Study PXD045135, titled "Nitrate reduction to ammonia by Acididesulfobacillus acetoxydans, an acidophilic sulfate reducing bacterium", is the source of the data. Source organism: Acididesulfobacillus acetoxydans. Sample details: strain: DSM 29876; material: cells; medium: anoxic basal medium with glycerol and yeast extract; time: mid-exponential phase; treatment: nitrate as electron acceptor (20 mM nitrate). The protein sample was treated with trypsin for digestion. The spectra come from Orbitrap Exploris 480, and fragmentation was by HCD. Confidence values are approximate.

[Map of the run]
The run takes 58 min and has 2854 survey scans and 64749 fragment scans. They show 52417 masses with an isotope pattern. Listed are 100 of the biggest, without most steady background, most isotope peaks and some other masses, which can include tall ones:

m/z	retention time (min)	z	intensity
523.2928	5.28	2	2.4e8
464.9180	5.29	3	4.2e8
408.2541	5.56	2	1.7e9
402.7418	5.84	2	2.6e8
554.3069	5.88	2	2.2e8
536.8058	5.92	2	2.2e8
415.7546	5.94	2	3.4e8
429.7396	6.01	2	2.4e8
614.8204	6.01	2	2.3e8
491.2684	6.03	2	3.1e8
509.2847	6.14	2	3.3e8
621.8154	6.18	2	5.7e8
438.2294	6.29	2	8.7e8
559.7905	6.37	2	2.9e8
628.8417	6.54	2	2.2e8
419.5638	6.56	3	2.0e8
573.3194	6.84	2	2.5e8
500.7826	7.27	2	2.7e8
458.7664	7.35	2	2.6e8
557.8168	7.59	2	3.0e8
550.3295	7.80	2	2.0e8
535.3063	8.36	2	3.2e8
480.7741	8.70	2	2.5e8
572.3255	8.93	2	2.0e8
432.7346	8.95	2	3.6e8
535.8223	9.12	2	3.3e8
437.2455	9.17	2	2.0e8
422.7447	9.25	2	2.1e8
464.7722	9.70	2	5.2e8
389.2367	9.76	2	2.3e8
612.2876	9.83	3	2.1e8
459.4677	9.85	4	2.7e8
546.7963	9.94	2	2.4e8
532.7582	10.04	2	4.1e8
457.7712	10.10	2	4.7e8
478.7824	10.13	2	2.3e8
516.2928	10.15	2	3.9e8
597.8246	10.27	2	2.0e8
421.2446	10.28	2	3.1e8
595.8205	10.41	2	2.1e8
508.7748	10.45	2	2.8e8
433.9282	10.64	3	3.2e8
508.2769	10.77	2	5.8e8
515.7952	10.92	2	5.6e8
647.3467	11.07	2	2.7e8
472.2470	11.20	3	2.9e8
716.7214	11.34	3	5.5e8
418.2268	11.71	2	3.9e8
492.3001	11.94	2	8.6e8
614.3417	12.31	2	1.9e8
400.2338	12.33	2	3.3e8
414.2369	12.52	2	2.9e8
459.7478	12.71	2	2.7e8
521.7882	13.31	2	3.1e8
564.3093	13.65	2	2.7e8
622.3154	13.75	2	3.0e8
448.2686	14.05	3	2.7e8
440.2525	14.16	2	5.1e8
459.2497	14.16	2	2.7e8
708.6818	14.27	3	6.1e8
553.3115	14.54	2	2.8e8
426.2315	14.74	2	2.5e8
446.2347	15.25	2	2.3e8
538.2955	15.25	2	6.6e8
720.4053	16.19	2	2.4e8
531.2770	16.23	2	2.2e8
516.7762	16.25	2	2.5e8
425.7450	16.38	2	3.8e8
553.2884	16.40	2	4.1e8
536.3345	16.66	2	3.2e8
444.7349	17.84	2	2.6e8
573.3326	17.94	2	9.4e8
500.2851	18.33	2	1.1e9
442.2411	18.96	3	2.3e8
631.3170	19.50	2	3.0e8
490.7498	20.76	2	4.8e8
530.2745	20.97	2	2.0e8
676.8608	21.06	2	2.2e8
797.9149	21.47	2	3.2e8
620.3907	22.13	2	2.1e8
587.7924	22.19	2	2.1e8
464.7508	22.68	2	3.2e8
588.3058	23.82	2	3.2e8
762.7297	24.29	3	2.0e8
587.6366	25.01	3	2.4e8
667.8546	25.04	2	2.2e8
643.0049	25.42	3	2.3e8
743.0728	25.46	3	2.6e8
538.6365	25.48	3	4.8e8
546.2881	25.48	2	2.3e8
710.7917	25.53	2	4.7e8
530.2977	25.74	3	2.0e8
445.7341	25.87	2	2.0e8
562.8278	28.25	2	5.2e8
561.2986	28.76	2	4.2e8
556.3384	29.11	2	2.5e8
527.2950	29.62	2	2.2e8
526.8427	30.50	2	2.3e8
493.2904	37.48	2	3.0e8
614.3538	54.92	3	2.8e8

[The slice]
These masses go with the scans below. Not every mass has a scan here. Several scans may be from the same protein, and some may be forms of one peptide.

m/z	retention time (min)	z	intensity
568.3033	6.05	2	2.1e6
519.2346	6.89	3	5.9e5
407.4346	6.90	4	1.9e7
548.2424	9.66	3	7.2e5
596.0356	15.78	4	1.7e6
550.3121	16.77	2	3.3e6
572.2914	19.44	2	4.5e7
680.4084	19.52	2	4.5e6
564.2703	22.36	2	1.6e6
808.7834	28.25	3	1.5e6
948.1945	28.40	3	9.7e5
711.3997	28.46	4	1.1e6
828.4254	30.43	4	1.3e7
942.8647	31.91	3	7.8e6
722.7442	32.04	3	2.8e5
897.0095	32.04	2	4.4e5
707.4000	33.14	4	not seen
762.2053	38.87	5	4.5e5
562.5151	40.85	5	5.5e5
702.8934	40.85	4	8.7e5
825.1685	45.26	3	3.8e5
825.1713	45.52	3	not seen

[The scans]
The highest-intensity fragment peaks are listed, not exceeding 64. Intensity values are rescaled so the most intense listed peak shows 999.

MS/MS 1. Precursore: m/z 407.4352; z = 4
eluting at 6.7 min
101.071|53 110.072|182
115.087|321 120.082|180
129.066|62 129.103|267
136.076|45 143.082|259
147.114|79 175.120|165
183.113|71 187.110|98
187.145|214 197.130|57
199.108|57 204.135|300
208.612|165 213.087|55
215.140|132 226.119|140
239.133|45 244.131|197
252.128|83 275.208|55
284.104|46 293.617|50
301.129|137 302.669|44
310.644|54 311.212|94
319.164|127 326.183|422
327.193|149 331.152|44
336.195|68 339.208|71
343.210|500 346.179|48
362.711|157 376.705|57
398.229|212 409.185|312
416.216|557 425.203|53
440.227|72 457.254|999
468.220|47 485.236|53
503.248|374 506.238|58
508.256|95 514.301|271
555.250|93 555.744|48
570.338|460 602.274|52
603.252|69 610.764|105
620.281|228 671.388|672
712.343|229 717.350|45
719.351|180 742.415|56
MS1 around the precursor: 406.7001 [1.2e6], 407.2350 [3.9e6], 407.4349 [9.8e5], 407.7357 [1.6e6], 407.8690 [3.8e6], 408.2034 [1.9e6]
Annotated peaks: y(1) +R (175.120), y(6) (712.343), y(7)^2 +H (425.203), y(9)^2 +ME (555.250), b(2) +AG (129.066), y(10)-NH3^2 (610.764), a(2) (101.071), imm(H) (110.072), imm(F) (120.082)
Best hit: AGNFQMEHPSHSER
Confidence in the match: 90%
Probably co-isolated: NPHGVDVSPDGK (3+, m/z 407.87): y(1) (147.114), y(2) (204.135), y(3) (319.164), y(4) (416.216), y(5) (503.248), b(6) (620.281), y(7) (717.350), b(7) (719.351)

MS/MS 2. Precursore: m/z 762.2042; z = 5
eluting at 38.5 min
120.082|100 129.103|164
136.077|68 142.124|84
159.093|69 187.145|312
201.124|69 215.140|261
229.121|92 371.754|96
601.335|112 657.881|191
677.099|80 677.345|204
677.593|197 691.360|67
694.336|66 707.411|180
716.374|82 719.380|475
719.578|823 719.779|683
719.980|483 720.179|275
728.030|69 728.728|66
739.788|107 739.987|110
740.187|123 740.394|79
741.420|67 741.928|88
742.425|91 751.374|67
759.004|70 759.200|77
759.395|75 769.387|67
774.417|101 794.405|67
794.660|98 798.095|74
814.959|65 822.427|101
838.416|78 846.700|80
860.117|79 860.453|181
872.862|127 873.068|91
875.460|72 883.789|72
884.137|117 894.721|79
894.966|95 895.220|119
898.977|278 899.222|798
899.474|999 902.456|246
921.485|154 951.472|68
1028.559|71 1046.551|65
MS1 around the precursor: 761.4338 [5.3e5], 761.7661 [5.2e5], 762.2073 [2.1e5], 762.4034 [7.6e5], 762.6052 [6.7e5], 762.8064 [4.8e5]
Annotated peaks: y(6)^2 (371.754), y(10)^2 (601.335), y(11)^2 +I (657.881), y(12)^2 +V (707.411), y(19)^2 (1028.559), y(20)^3 +Q (728.728), y(21)^3 +H (774.417), y(22)^3 +A (798.095), y(23)^3 +W (860.117), y(24)^3 +A (883.789), y(25)^3 +L (921.485), y(28)^3 +EFV (1046.551), y(32)^5 (719.380), b(2) +LT (215.140), a(2) (187.145), imm(F) (120.082), imm(W) (159.093), y(32)^5 13C (719.578), y(32)^5 13C2 (719.779), y(32)^5 13C3 (719.980), y(23)^3 13C (860.453)
Best hit: LTPDDKEFVLAWAHQAGGDKDVVITENDVKNLIR
Confidence in the match: 90%

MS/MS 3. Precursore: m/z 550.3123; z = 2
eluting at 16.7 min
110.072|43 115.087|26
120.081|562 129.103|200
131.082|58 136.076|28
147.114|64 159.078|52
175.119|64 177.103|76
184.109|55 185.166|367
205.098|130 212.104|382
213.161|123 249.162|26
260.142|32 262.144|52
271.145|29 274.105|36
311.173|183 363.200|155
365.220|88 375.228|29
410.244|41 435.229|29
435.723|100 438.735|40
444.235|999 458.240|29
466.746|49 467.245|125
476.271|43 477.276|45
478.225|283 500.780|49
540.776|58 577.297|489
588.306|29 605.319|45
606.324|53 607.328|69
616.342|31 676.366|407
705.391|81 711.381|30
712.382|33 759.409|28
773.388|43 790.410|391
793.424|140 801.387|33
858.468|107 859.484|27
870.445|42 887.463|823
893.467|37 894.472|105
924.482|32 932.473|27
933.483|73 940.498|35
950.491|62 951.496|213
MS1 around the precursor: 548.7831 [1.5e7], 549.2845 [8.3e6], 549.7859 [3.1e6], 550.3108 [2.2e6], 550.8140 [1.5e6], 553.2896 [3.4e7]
Annotated peaks: y(1) +R (175.119), y(3) +TS (363.200), y(4) +D (478.225), y(5) +V (577.297), y(6) +V (676.366), y(7) +N (790.410), y(8) +P (887.463), y(8)^2 (444.235), y(9)^2 +L (500.780), b(2) +VL (213.161), y(7)-NH3 (773.388), y(8)-NH3 (870.445), y(8)-H2O^2 (435.229), y(8)-NH3^2 (435.723), a(2) (185.166), int. PN-CO (184.109), int. PN (212.104), int. PNV (311.173), int. PNVV (410.244)
Best hit: VLPNVVDTSR
Confidence in the match: 99%

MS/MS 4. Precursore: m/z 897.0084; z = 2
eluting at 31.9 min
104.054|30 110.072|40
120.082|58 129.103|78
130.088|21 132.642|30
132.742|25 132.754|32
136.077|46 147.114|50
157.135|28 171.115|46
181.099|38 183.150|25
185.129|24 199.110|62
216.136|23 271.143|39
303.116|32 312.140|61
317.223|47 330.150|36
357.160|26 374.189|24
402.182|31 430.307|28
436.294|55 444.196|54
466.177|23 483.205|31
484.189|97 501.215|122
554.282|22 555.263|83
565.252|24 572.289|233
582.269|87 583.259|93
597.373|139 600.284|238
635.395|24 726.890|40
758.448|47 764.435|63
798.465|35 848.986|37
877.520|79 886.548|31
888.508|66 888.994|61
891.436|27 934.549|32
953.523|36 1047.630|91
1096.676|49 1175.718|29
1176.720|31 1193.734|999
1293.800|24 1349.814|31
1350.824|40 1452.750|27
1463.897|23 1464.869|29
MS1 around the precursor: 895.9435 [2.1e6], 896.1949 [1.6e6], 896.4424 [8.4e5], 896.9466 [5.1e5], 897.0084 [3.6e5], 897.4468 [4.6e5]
Annotated peaks: y(1) +K (147.114), y(3) +GL (317.223), y(4) +I (430.307), y(7) +AQE (758.448), y(8) +K (886.548), y(10) +PL (1096.676), y(11) +P (1193.734), y(11)^2 (597.373), y(13) +GV (1349.814), y(14) +N (1463.897), b(2) +PT (199.110), b(3) +M (330.150), b(4) +N (444.196), b(5) +G (501.215), b(6) +V (600.284), y(1)-H2O (129.103), y(1)-NH3 (130.088), y(11)-H2O (1175.718), y(11)-NH3 (1176.720), b(2)-H2O (181.099), b(3)-H2O (312.140), b(5)-H2O (483.205), b(5)-NH3 (484.189), b(6)-H2O (582.269), b(6)-NH3 (583.259), a(2) (171.115), a(6) (572.289), p-NH3^2 (888.508), int. NGV (271.143), int. MNG (303.116), int. MNGV (402.182), int. PPLK (436.294), int. PPLKAQ (635.395), imm(M) (104.054), y(13) 13C (1350.824)
Best hit: PTMNGVPPLKAQEIGLK
Confidence in the match: 99%

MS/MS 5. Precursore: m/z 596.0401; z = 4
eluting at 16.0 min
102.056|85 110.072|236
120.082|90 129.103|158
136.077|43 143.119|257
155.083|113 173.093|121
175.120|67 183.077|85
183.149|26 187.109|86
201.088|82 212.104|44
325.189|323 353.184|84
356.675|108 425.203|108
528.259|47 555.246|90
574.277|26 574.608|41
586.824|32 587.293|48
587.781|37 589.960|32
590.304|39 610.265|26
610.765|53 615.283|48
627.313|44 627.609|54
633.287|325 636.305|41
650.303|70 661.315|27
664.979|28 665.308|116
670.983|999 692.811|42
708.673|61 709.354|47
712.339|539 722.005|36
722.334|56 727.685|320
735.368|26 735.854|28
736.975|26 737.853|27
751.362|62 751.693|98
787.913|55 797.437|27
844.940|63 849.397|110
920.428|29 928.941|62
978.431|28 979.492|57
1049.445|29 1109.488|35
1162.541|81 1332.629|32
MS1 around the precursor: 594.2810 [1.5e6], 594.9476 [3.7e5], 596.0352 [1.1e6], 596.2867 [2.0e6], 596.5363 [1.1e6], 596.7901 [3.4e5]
Relative to scan 1, this peptide measures about 754.42 Da heavier. Recurring here: that scan's y(1), y(6), y(7)^2 and y(9)^2.
Annotated peaks: y(1) +R (175.120), y(4) +HSE (528.259), y(5) +S (615.283), y(6) +P (712.339), y(6)^2 (356.675), y(7) +H (849.397), y(7)^2 (425.203), y(8) +E (978.431), y(9) +M (1109.488), y(9)^2 (555.246), y(11)^2 +FQ (692.811), y(16)^3 (633.287), y(17)^3 +I (670.983), y(18)^3 +I (708.673), y(19)^3 +G (727.685), y(20)^3 +A (751.362), b(2) +EA (201.088), y(10)-H2O^2 (610.265), y(10)-NH3^2 (610.765), b(2)-H2O (183.077), b(4)-H2O (353.184), b(10)-H2O (979.492), a(1) (102.056), a(2) (173.093), imm(H) (110.072), imm(F) (120.082), y(20)^3 13C (751.693)
Best hit: EAGIIDRAGNFQMEHPSHSER
Confidence in the match: 90%

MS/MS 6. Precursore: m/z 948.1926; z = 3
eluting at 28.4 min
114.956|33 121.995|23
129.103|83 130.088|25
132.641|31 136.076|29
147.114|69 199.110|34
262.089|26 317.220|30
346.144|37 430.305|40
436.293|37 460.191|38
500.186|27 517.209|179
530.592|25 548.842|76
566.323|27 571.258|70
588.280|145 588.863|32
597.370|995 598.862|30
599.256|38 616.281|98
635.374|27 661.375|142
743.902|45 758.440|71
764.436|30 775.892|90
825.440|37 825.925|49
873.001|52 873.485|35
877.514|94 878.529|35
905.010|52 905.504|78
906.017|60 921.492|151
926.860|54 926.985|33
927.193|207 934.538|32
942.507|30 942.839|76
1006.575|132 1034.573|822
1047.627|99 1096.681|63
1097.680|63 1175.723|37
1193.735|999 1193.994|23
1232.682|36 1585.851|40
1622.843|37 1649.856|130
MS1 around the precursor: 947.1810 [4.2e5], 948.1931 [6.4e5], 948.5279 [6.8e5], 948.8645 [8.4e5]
Against scan 4, the neutral mass is about 1049.55 Da heavier. Shared peaks include scan 4's y(1), y(3), y(4), y(7), y(10), y(11) and y(11)^2. Moved by the same mass: scan 4's b(6) to 1649.856 (b(14) here).
Annotated peaks: y(1) +K (147.114), y(3) +GL (317.220), y(4) +I (430.305), y(7) +AQE (758.440), y(10) +PLK (1096.681), y(10)^2 (548.842), y(11) +P (1193.735), y(11)^2 (597.370), y(17)^2 (905.010), b(5) (661.375), b(7) +PY (921.492), b(8) +I (1034.573), b(9)^2 +P (566.323), b(10) +T (1232.682), b(13)^2 +M[Oxidation]NG (775.892), b(14) +V (1649.856), y(1)-H2O (129.103), y(1)-NH3 (130.088), y(11)-H2O (1175.723), y(11)-NH3^2 (588.863), b(14)-CH4SO (1585.851), a(8) (1006.575), p-CH4SO^3 (926.860), int. PT (199.110), int. M[Oxidation]N (262.089), int. PTM[Oxidation] (346.144), int. PPLK (436.293), int. PTM[Oxidation]N (460.191), int. PTM[Oxidation]NG (517.209), int. PTM[Oxidation]NGV (616.281), imm(Y) (136.076), y(17)^2 13C (905.504), y(10) 13C (1097.680)
Best hit: YVRLEPYIPTM[Oxidation]NGVPPLKAQEIGLK
Confidence in the match: 99%

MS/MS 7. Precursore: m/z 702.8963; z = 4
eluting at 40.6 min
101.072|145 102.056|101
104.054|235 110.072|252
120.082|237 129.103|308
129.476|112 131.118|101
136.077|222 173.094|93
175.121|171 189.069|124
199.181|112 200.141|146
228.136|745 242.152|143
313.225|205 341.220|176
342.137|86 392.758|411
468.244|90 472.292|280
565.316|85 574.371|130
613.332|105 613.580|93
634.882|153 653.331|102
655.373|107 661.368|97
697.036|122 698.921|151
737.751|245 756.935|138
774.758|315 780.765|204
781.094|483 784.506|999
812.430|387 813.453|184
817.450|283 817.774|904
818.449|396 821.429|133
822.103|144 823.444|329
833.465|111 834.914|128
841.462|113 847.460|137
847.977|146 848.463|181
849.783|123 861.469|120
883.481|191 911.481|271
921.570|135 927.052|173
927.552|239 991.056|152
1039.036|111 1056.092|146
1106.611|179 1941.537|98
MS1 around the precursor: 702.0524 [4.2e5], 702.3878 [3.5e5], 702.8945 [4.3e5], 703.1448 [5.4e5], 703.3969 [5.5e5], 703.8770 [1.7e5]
Annotated peaks: y(1) +R (175.121), y(5) (574.371), y(7) +PL (784.506), y(7)^2 (392.758), y(8) +H (921.570), y(11)^2 +FSL (634.882), y(12)^2 +K (698.921), y(16)^2 (927.052), y(17)^2 +Q (991.056), y(19)^3 +TE (737.751), y(20)^3 +E (780.765), y(21)^3 +Q (823.444), b(3) +GGL (228.136), b(4) +L (341.220), a(3) (200.141), a(4) (313.225), imm(Q) (101.072), imm(E) (102.056), imm(H) (110.072), imm(F) (120.082), y(20)^3 13C (781.094), y(16)^2 13C (927.552)
Best hit: GGLLQETEQDLLDKFSLHPLATKVR
Confidence in the match: 90%

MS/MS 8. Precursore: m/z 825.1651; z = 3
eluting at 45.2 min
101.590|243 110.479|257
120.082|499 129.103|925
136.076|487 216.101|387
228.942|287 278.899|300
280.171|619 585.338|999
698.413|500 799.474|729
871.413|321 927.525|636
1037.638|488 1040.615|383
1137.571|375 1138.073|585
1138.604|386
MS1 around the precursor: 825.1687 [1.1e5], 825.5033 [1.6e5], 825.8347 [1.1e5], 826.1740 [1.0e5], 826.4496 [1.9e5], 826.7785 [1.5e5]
Annotated peaks: y(5) (585.338), y(6) +L (698.413), y(7) +T (799.474), y(8) +Q (927.525), y(9) +L (1040.615), b(11) (1037.638)
Best hit: ILAAGVKGVDIPLSVLQTLPEALR
Confidence in the match: 90%

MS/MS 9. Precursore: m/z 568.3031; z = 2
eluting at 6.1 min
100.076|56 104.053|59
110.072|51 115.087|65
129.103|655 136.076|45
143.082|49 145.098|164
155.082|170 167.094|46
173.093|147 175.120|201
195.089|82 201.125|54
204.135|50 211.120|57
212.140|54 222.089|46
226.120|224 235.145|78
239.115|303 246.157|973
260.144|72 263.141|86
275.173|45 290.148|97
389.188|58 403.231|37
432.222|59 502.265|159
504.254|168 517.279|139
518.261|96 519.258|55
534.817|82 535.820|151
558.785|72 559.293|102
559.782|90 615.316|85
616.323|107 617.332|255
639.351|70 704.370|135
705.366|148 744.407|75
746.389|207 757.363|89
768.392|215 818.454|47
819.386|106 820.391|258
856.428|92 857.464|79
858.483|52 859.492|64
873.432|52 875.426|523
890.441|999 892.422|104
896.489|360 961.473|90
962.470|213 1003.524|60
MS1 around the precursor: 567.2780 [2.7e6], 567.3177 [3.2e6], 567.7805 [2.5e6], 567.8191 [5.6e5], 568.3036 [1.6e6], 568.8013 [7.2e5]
Annotated peaks: y(1) +R (175.120), y(2) +A (246.157), y(4) +AD (432.222), b(2) +VY (263.141), b(6) (704.370), b(8) +AD (890.441), b(9) +A (961.473), y(7)-NH3 (757.363), y(8)-NH3 (856.428), a(2) (235.145), p-H2O^2 (559.293), p-NH3^2 (559.782), imm(Y) (136.076)
Best hit: VYVARDADAR
Confidence in the match: 90%
Probably co-isolated: MKEELGNGTR (2+, m/z 567.78): b(2) (260.144), b(3) (389.188), y(5) (504.254), y(8) (875.426), y(9) (1003.524)

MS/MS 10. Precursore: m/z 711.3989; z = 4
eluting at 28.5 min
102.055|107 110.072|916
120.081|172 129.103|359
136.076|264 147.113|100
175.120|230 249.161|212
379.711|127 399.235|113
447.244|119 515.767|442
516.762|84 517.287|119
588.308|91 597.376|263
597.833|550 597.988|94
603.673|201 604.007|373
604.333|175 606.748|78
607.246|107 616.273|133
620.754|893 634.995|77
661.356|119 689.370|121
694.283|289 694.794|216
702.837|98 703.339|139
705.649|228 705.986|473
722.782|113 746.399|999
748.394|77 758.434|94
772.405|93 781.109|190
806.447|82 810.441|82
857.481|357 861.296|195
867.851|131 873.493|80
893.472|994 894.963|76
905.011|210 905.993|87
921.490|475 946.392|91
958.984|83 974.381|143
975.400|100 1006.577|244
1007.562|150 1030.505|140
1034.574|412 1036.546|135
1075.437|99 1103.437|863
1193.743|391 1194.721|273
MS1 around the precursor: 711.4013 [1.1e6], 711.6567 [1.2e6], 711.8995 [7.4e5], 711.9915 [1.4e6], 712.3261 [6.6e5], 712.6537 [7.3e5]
Same neutral mass as scan 6, at another charge and at about the same time. The peaks in common include that scan's b(7), b(8), y(1), y(11), y(11)^2 and y(17)^2.
Annotated peaks: y(1) +K (147.113), y(11) (1193.743), y(11)^2 (597.376), y(17)^2 (905.011), y(17)^3 (603.673), b(5) (661.356), b(6) +P (758.434), b(6)^2 (379.711), b(7) +Y (921.490), b(8) +I (1034.574), y(1)-H2O (129.103), a(8) (1006.577), imm(E) (102.055), imm(Y) (136.076), y(17)^3 13C (604.007)
Best hit: YVRLEPYIPTM[Oxidation]NGVPPLKAQEIGLK
Confidence in the match: 90%

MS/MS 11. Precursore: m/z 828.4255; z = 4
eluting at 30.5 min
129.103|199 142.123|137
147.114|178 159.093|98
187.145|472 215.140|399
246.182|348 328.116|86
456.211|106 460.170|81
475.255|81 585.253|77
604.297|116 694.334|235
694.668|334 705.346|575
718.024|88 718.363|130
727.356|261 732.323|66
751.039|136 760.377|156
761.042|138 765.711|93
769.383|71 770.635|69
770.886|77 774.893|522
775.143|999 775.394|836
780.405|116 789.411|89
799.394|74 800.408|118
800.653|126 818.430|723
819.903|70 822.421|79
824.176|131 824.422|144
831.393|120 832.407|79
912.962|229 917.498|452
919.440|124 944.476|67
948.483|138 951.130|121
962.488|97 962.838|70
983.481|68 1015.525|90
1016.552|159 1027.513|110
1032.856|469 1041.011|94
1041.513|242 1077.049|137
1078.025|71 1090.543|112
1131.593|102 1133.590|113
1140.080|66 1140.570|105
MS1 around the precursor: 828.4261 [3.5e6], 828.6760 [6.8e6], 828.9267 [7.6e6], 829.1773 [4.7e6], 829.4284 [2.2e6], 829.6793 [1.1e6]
Relative to scan 2, this peptide measures about 496.31 Da lighter. The peaks in common include scan 2's b(2). Moved by the same mass, divided by the ion's charge: that scan's y(19)^2 to 780.405 (y(15)^2 here), y(24)^3 to 718.363 (y(20)^3 here).
Annotated peaks: y(1) +K (147.114), y(2) +V (246.182), y(4) +ND (475.255), y(5) +E (604.297), y(6) +T (705.346), y(7) +I (818.430), y(8) +V (917.498), y(10) +DV (1131.593), y(15)^2 (780.405), y(17)^2 +HQ (912.962), y(18)^2 +A (948.483), y(19)^2 +W (1041.513), y(20)^2 +A (1077.049), y(20)^3 (718.363), y(21)^2 +L (1133.590), y(28)^3 (1032.856), y(28)^4 (774.893), b(2) +LT (215.140), b(7) (799.394), b(20)^2 (1090.543), b(21)^3 +D (765.711), y(1)-H2O (129.103), b(9)-H2O (1027.513), a(2) (187.145), p-NH3^4 (824.176), int. PDD (328.116), int. PDDK (456.211), int. TEND (460.170), int. PDDKE (585.253), int. PDDKEF (732.323), imm(W) (159.093), y(28)^4 13C (775.143), y(28)^4 13C2 (775.394), p-NH3^4 13C (824.422)
Best hit: LTPDDKEFVLAWAHQAGGDKDVVITENDVK
Confidence in the match: 99%

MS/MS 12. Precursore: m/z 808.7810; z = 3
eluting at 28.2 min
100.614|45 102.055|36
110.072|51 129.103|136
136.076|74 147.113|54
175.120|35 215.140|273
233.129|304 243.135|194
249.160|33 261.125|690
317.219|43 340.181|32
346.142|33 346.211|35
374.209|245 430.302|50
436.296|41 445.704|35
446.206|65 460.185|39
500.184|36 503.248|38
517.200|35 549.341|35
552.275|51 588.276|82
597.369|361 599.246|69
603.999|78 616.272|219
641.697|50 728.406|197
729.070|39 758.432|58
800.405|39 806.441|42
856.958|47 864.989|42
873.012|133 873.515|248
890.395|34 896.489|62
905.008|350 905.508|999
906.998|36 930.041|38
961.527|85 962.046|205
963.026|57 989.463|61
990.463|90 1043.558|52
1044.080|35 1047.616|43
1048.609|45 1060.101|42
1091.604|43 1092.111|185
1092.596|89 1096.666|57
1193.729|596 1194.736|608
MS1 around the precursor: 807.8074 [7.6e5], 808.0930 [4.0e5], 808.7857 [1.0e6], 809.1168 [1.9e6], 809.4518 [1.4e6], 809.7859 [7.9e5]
Compared with scan 6, the neutral mass is about 418.23 Da lighter. Recurring here: that scan's y(1), y(3), y(4), y(7), y(10), y(11), y(11)^2 and y(17)^2. Moved by the same mass: that scan's b(5) to 243.135 (b(2) here), b(7) to 503.248 (b(4) here).
Annotated peaks: y(1) +K (147.113), y(3) +GL (317.219), y(4) +I (430.302), y(7) +AQE (758.432), y(10) +PLK (1096.666), y(11) +P (1193.729), y(11)^2 (597.369), y(17)^2 (905.008), y(20)^2 +PYI (1091.604), b(2) +LE (243.135), b(3) +P (340.181), b(4) +Y (503.248), y(1)-H2O (129.103), y(17)-NH3^2 (896.489), a(2) (215.140), int. PTM[Oxidation] (346.142), int. PYI (374.209), int. PPLK (436.296), int. PTM[Oxidation]N (460.185), imm(E) (102.055), imm(Y) (136.076), y(11) 13C (1194.736)
Best hit: LEPYIPTM[Oxidation]NGVPPLKAQEIGLK
Confidence in the match: 90%

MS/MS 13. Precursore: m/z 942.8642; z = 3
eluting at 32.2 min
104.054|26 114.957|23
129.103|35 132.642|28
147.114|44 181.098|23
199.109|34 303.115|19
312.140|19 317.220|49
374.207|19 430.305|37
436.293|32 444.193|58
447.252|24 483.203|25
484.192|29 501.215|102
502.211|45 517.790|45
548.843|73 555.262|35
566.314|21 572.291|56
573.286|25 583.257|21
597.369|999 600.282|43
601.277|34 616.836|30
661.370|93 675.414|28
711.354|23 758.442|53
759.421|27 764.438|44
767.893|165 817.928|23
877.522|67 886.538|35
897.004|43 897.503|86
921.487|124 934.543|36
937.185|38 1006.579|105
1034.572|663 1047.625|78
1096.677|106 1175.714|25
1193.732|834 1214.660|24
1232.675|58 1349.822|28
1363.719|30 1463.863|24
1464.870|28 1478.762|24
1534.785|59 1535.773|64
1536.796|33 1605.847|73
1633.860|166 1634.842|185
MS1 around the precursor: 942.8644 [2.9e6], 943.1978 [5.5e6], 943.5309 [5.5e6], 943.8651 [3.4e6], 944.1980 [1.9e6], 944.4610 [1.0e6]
Compared with scan 6, the neutral mass is about 15.99 Da lighter. Shared peaks include that scan's y(1), y(3), y(4), y(7), y(10), y(10)^2, y(11) and y(11)^2. Shifted by that mass, divided by the ion's charge: that scan's b(13)^2 to 767.893, b(14) to 1633.860, y(17)^2 to 897.004.
Annotated peaks: y(1) +K (147.114), y(3) +GL (317.220), y(4) +I (430.305), y(7) +AQE (758.442), y(8) +K (886.538), y(10) +PL (1096.677), y(10)^2 (548.843), y(11) +P (1193.732), y(11)^2 (597.369), y(13) +GV (1349.822), y(13)^2 (675.414), y(14) +N (1463.863), y(17)^2 +PTM (897.004), b(5) (661.370), b(7) +PY (921.487), b(8) +I (1034.572), b(8)^2 (517.790), b(9)^2 +P (566.314), b(10) +T (1232.675), b(10)^2 (616.836), b(11) +M (1363.719), b(13) +NG (1534.785), b(13)^2 (767.893), b(14) +V (1633.860), y(1)-H2O (129.103), y(11)-H2O (1175.714), b(10)-H2O (1214.660), a(8) (1006.579), a(14) (1605.847), p-NH3^3 (937.185), int. PT-H2O (181.098), int. PT (199.109), int. MNG (303.115), int. PYI (374.207), int. PPLK (436.293), int. PTMN (444.193), int. PTMNG (501.215), int. PTMNGV (600.282), imm(M) (104.054), y(17)^2 13C (897.503), y(14) 13C (1464.870)
Best hit: YVRLEPYIPTMNGVPPLKAQEIGLK
Confidence in the match: 99%

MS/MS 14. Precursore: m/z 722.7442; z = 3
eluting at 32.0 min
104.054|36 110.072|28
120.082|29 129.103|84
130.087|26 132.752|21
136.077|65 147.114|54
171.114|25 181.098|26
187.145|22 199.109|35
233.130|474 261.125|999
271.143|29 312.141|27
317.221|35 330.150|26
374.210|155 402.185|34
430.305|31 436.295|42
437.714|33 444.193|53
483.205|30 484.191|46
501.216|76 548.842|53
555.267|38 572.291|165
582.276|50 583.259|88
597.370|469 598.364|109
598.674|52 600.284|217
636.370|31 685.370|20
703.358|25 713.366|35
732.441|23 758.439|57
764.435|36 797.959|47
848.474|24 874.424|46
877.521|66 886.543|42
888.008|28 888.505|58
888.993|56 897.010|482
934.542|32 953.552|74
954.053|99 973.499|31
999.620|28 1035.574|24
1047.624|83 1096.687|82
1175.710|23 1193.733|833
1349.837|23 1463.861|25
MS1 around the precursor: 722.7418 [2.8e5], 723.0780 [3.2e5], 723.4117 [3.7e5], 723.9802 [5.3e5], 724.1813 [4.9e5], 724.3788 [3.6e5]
Compared with scan 4, this peptide measures about 373.21 Da heavier. Shared peaks include scan 4's y(3), y(4), y(7), y(8), y(10), y(11), y(11)^2 and y(13). Shifted by that mass: that scan's b(3) to 703.358 (b(6) here), b(5) to 874.424 (b(8) here), b(6) to 973.499 (b(9) here).
Annotated peaks: y(1) +K (147.114), y(3) +GL (317.221), y(4) +I (430.305), y(7) +AQE (758.439), y(8) +K (886.543), y(9) +L (999.620), y(10) +P (1096.687), y(10)^2 (548.842), y(11) +P (1193.733), y(11)^2 (597.370), y(13) +GV (1349.837), y(14) +N (1463.861), y(14)^2 (732.441), y(15)^2 +M (797.959), y(16)^2 +T (848.474), y(17)^2 +P (897.010), y(18)^2 +I (953.552), b(2) +PY (261.125), b(3) +I (374.210), b(6) +PTM (703.358), b(8) +NG (874.424), b(9) +V (973.499), y(1)-H2O (129.103), y(1)-NH3 (130.087), y(11)-H2O (1175.710), y(17)-H2O^2 (888.008), y(17)-NH3^2 (888.505), a(2) (233.130), int. IG (171.114), int. PT-H2O (181.098), int. PT (199.109), int. NGV (271.143), int. PTM-H2O (312.141), int. PTM (330.150), int. MNGV (402.185), int. PPLK (436.295), int. PTMN (444.193), int. PTMNG (501.216), int. PTMNGV (600.284), imm(M) (104.054), imm(Y) (136.077), y(18)^2 13C (954.053)
Best hit: PYIPTMNGVPPLKAQEIGLK
Confidence in the match: 99%

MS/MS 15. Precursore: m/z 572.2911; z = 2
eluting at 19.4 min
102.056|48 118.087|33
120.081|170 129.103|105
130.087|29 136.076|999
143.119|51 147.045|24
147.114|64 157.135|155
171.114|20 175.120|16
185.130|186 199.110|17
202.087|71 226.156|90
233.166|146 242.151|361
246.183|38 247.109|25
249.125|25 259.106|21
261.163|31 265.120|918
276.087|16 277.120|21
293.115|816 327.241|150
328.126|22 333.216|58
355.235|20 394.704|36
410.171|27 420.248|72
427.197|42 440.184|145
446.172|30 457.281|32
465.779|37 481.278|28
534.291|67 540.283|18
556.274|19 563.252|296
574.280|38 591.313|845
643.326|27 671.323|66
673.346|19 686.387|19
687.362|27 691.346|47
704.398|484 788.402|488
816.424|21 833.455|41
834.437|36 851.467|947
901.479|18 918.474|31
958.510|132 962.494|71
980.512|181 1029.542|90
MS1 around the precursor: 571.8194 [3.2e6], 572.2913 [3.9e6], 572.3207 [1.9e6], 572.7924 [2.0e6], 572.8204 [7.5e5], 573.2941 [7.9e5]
Annotated peaks: y(1) +K (147.114), y(2) +V (246.183), y(3) +S (333.216), y(4) +S (420.248), y(5) +N (534.291), y(6) +G (591.313), y(7) +I (704.398), y(8) +F (851.467), y(9) +E (980.512), b(2) +YE (293.115), b(3) +F (440.184), y(1)-H2O (129.103), y(1)-NH3 (130.087), y(7)-H2O (686.387), y(8)-H2O (833.455), y(8)-NH3 (834.437), y(9)-H2O (962.494), a(2) (265.120), int. IG-CO (143.119), int. IG (171.114), int. FI-CO (233.166), int. EF-CO (249.125), int. GNS (259.106), int. FI (261.163), int. EF (277.120), imm(E) (102.056), imm(F) (120.081), imm(Y) (136.076)
Best hit: YEFIGNSSVK
Confidence in the match: 99%

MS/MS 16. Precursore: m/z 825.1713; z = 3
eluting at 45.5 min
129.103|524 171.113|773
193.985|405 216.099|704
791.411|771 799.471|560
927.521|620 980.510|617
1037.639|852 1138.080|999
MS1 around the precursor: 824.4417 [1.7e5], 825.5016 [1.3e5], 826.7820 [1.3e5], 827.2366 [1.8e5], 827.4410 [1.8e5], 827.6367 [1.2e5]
Same precursor as scan 8 and at about the same time. Recurring here: that scan's b(11), y(7) and y(8).
Annotated peaks: y(7) (799.471), y(8) +Q (927.521), b(11) (1037.639)
Best hit: ILAAGVKGVDIPLSVLQTLPEALR
Confidence in the match: 60%

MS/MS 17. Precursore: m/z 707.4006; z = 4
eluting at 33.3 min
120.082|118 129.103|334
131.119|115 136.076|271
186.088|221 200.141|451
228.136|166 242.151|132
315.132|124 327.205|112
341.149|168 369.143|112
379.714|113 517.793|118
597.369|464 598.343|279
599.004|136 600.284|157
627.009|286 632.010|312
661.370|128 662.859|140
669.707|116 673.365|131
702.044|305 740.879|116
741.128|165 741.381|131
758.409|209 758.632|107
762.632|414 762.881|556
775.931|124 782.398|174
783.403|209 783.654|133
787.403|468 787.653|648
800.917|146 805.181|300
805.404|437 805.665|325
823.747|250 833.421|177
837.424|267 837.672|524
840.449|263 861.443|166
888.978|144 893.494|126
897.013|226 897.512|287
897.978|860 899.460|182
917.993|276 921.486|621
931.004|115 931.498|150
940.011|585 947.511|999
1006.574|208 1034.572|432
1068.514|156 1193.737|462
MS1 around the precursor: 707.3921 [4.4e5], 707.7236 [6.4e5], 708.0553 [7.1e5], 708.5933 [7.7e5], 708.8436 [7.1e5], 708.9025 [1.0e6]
Same neutral mass as scan 13, at another charge. Shared peaks include that scan's b(5), b(7), b(8), b(8)^2, y(11), y(11)^2 and y(17)^2.
Annotated peaks: y(11) (1193.737), y(11)^2 (597.369), y(17)^2 (897.013), y(17)^3 (598.343), b(5) (661.370), b(6) +P (758.409), b(6)^2 (379.714), b(7) +Y (921.486), b(8) +I (1034.572), b(8)^2 (517.793), y(1)-H2O (129.103), b(6)-NH3 (741.381), b(11)-H2O^2 (673.365), a(7) (893.494), a(8) (1006.574), int. PTMNGV (600.284), imm(Y) (136.076), y(17)^2 13C (897.512)
Best hit: YVRLEPYIPTMNGVPPLKAQEIGLK
Confidence in the match: 60%

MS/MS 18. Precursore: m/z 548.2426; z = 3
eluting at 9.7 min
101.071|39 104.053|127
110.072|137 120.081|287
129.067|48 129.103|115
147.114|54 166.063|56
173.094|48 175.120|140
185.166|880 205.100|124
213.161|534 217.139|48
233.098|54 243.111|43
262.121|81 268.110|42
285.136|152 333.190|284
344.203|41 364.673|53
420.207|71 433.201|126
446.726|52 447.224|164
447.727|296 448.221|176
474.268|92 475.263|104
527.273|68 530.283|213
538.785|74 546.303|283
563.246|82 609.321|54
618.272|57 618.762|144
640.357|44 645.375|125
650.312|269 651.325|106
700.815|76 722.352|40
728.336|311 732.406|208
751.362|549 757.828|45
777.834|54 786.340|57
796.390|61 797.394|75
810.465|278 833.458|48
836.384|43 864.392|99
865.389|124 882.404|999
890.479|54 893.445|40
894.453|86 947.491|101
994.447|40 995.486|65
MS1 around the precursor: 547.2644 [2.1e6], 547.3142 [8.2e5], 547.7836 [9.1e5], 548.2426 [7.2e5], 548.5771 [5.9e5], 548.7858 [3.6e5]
Relative to scan 1, this peptide measures about 15.99 Da heavier. Shared peaks include that scan's b(2) and y(1). Shifted by that mass, divided by the ion's charge: scan 1's y(6) to 728.336, y(7)^2 to 433.201, y(9)^2 to 563.246.
Annotated peaks: y(1) +R (175.120), y(6) (728.336), y(6)^2 (364.673), y(7) +H (865.389), y(7)^2 (433.201), y(8) +E (994.447), y(9)^2 +M (563.246), y(11)^2 +FQ (700.815), y(12)^2 +N (757.828), y(13)^2 +G (786.340), b(2) +AG (129.067), b(3) +N (243.111), y(10)-H2O^2 (618.272), y(10)-NH3^2 (618.762), y(13)-NH3^2 (777.834), a(2) (101.071), imm(M) (104.053), imm(H) (110.072), imm(F) (120.081)
Best hit: AGNFQMEHPSH[Oxidation]SER
Confidence in the match: 70%
Other candidates: AGNFQMEHP[Oxidation]SHSER 30%
Probably co-isolated: FGGTSVATAQR (2+, m/z 547.78): b(2) (205.100), b(3) (262.121), y(4) (475.263), y(5) (546.303), y(6) (645.375), y(7) (732.406), y(8) (833.458), y(9) (890.479), y(10) (947.491)

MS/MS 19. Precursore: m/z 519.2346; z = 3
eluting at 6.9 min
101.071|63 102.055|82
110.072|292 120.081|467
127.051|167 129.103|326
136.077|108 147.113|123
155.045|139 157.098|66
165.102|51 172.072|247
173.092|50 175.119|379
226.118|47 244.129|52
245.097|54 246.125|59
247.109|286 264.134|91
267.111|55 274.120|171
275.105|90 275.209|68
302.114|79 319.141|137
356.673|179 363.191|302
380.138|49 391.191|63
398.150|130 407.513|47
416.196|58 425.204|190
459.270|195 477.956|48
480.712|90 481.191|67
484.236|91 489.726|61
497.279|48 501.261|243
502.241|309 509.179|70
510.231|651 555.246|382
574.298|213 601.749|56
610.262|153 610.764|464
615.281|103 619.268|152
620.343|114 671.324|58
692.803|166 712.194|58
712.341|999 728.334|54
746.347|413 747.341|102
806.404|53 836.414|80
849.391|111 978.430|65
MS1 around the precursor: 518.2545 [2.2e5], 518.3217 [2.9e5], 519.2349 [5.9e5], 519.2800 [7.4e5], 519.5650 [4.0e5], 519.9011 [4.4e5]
Relative to scan 1, the neutral mass is about 71.03 Da lighter. The peaks in common include scan 1's y(1), y(6), y(7)^2 and y(9)^2.
Annotated peaks: y(1) +R (175.119), y(3) +SE (391.191), y(5) +SH (615.281), y(6) +P (712.341), y(6)^2 (356.673), y(7) +H (849.391), y(7)^2 (425.204), y(8) +E (978.430), y(8)^2 (489.726), y(9)^2 +M (555.246), y(10)^2 +Q (619.268), y(11)^2 +F (692.803), b(2) +GN (172.072), b(3) +F (319.141), y(7)-H2O^2 (416.196), y(8)-H2O^2 (480.712), y(10)-H2O^2 (610.262), y(10)-NH3^2 (610.764), b(2)-NH3 (155.045), b(3)-NH3 (302.114), int. EH (267.111), int. MEH-H2O (380.138), int. MEH (398.150), imm(Q) (101.071), imm(E) (102.055), imm(H) (110.072), imm(F) (120.081)
Best hit: GNFQMEHPSHSER
Confidence in the match: 99%

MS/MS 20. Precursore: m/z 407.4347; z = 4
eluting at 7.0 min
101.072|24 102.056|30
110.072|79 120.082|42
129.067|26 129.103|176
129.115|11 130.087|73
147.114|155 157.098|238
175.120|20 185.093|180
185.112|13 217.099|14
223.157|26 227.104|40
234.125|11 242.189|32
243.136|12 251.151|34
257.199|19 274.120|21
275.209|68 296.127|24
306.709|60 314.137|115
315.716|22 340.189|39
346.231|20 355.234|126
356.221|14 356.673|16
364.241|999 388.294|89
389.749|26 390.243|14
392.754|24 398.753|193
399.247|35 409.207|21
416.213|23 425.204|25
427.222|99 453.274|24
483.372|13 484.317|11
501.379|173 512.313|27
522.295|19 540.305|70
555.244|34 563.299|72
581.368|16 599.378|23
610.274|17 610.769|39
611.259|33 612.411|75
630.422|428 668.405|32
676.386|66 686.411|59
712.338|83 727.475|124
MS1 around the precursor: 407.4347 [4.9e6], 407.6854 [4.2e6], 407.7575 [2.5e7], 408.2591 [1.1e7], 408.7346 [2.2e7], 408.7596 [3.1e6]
The same precursor as scan 1 and at about the same time. Recurring here: scan 1's b(2), y(1), y(6), y(7)^2 and y(9)^2.
Annotated peaks: y(1) +R (175.120), y(6) (712.338), y(6)^2 (356.673), y(7)^2 +H (425.204), y(9)^2 +ME (555.244), b(2) +AG (129.067), y(10)-H2O^2 (610.274), y(10)-NH3^2 (610.769), a(2) (101.072), imm(E) (102.056), imm(H) (110.072), imm(F) (120.082), imm(R) (129.115)
Best hit: AGNFQMEHPSHSER
Confidence in the match: 90%
Probably co-isolated: SPELLKK (2+, m/z 407.76): y(1) (147.114), b(2) (185.093), y(2) (275.209), b(3) (314.137), y(3) (388.294), b(4) (427.222), y(4) (501.379), b(5) (540.305), y(5) (630.422), b(6) (668.405), y(6) (727.475)

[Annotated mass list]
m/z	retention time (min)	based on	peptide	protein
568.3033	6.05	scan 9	VYVARDADAR	50S ribosomal protein L30e-like (A0A8S0Y1Z5)
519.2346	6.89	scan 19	GNFQMEHPSHSER	2Fe-2S ferredoxin-type iron-sulfur binding domain protein (A0A8S0WPD4)
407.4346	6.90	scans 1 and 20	AGNFQMEHPSHSER	2Fe-2S ferredoxin-type iron-sulfur binding domain protein (A0A8S0WPD4)
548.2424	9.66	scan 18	AGNFQMEHPSH[Oxidation]SER (site uncertain)	2Fe-2S ferredoxin-type iron-sulfur binding domain protein (A0A8S0WPD4)
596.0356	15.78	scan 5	EAGIIDRAGNFQMEHPSHSER	2Fe-2S ferredoxin-type iron-sulfur binding domain protein (A0A8S0WPD4)
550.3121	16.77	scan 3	VLPNVVDTSR	Glycosyltransferase subfamily 4-like, N-terminal domain protein (A0A8S0X2Z4)
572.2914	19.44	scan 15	YEFIGNSSVK	2Fe-2S ferredoxin-type iron-sulfur binding domain protein (A0A8S0WPD4)
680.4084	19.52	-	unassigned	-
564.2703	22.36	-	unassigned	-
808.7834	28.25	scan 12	LEPYIPTM[Oxidation]NGVPPLKAQEIGLK	2Fe-2S ferredoxin-type iron-sulfur binding domain protein (A0A8S0WPD4)
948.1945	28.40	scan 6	YVRLEPYIPTM[Oxidation]NGVPPLKAQEIGLK	2Fe-2S ferredoxin-type iron-sulfur binding domain protein (A0A8S0WPD4)
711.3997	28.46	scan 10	YVRLEPYIPTM[Oxidation]NGVPPLKAQEIGLK	2Fe-2S ferredoxin-type iron-sulfur binding domain protein (A0A8S0WPD4)
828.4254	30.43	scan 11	LTPDDKEFVLAWAHQAGGDKDVVITENDVK	2Fe-2S ferredoxin-type iron-sulfur binding domain protein (A0A8S0WPD4)
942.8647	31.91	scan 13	YVRLEPYIPTMNGVPPLKAQEIGLK	2Fe-2S ferredoxin-type iron-sulfur binding domain protein (A0A8S0WPD4)
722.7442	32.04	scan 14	PYIPTMNGVPPLKAQEIGLK	2Fe-2S ferredoxin-type iron-sulfur binding domain protein (A0A8S0WPD4)
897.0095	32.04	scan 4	PTMNGVPPLKAQEIGLK	2Fe-2S ferredoxin-type iron-sulfur binding domain protein (A0A8S0WPD4)
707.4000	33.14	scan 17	YVRLEPYIPTMNGVPPLKAQEIGLK (uncertain)	2Fe-2S ferredoxin-type iron-sulfur binding domain protein (A0A8S0WPD4), if the peptide is right
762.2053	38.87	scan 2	LTPDDKEFVLAWAHQAGGDKDVVITENDVKNLIR	2Fe-2S ferredoxin-type iron-sulfur binding domain protein (A0A8S0WPD4)
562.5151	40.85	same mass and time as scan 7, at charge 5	GGLLQETEQDLLDKFSLHPLATKVR	2Fe-2S ferredoxin-type iron-sulfur binding domain protein (A0A8S0WPD4)
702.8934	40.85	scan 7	GGLLQETEQDLLDKFSLHPLATKVR	2Fe-2S ferredoxin-type iron-sulfur binding domain protein (A0A8S0WPD4)
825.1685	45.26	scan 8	ILAAGVKGVDIPLSVLQTLPEALR	2Fe-2S ferredoxin-type iron-sulfur binding domain protein (A0A8S0WPD4)
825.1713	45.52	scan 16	ILAAGVKGVDIPLSVLQTLPEALR (uncertain)	2Fe-2S ferredoxin-type iron-sulfur binding domain protein (A0A8S0WPD4), if the peptide is right

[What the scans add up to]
- Scans 1, 2, 4, 5, 6, 7, 8, 10, 11, 12, 13, 14, 15, 18, 19 and 20: 12 peptides of 2Fe-2S ferredoxin-type iron-sulfur binding domain protein (DEACI_1302, A0A8S0WPD4). These scans cover residues 108-132, 157-180, 316-340, 462-482, 485-518 and 573-582 of its 638 residues. Scans 16 and 17 may belong here too.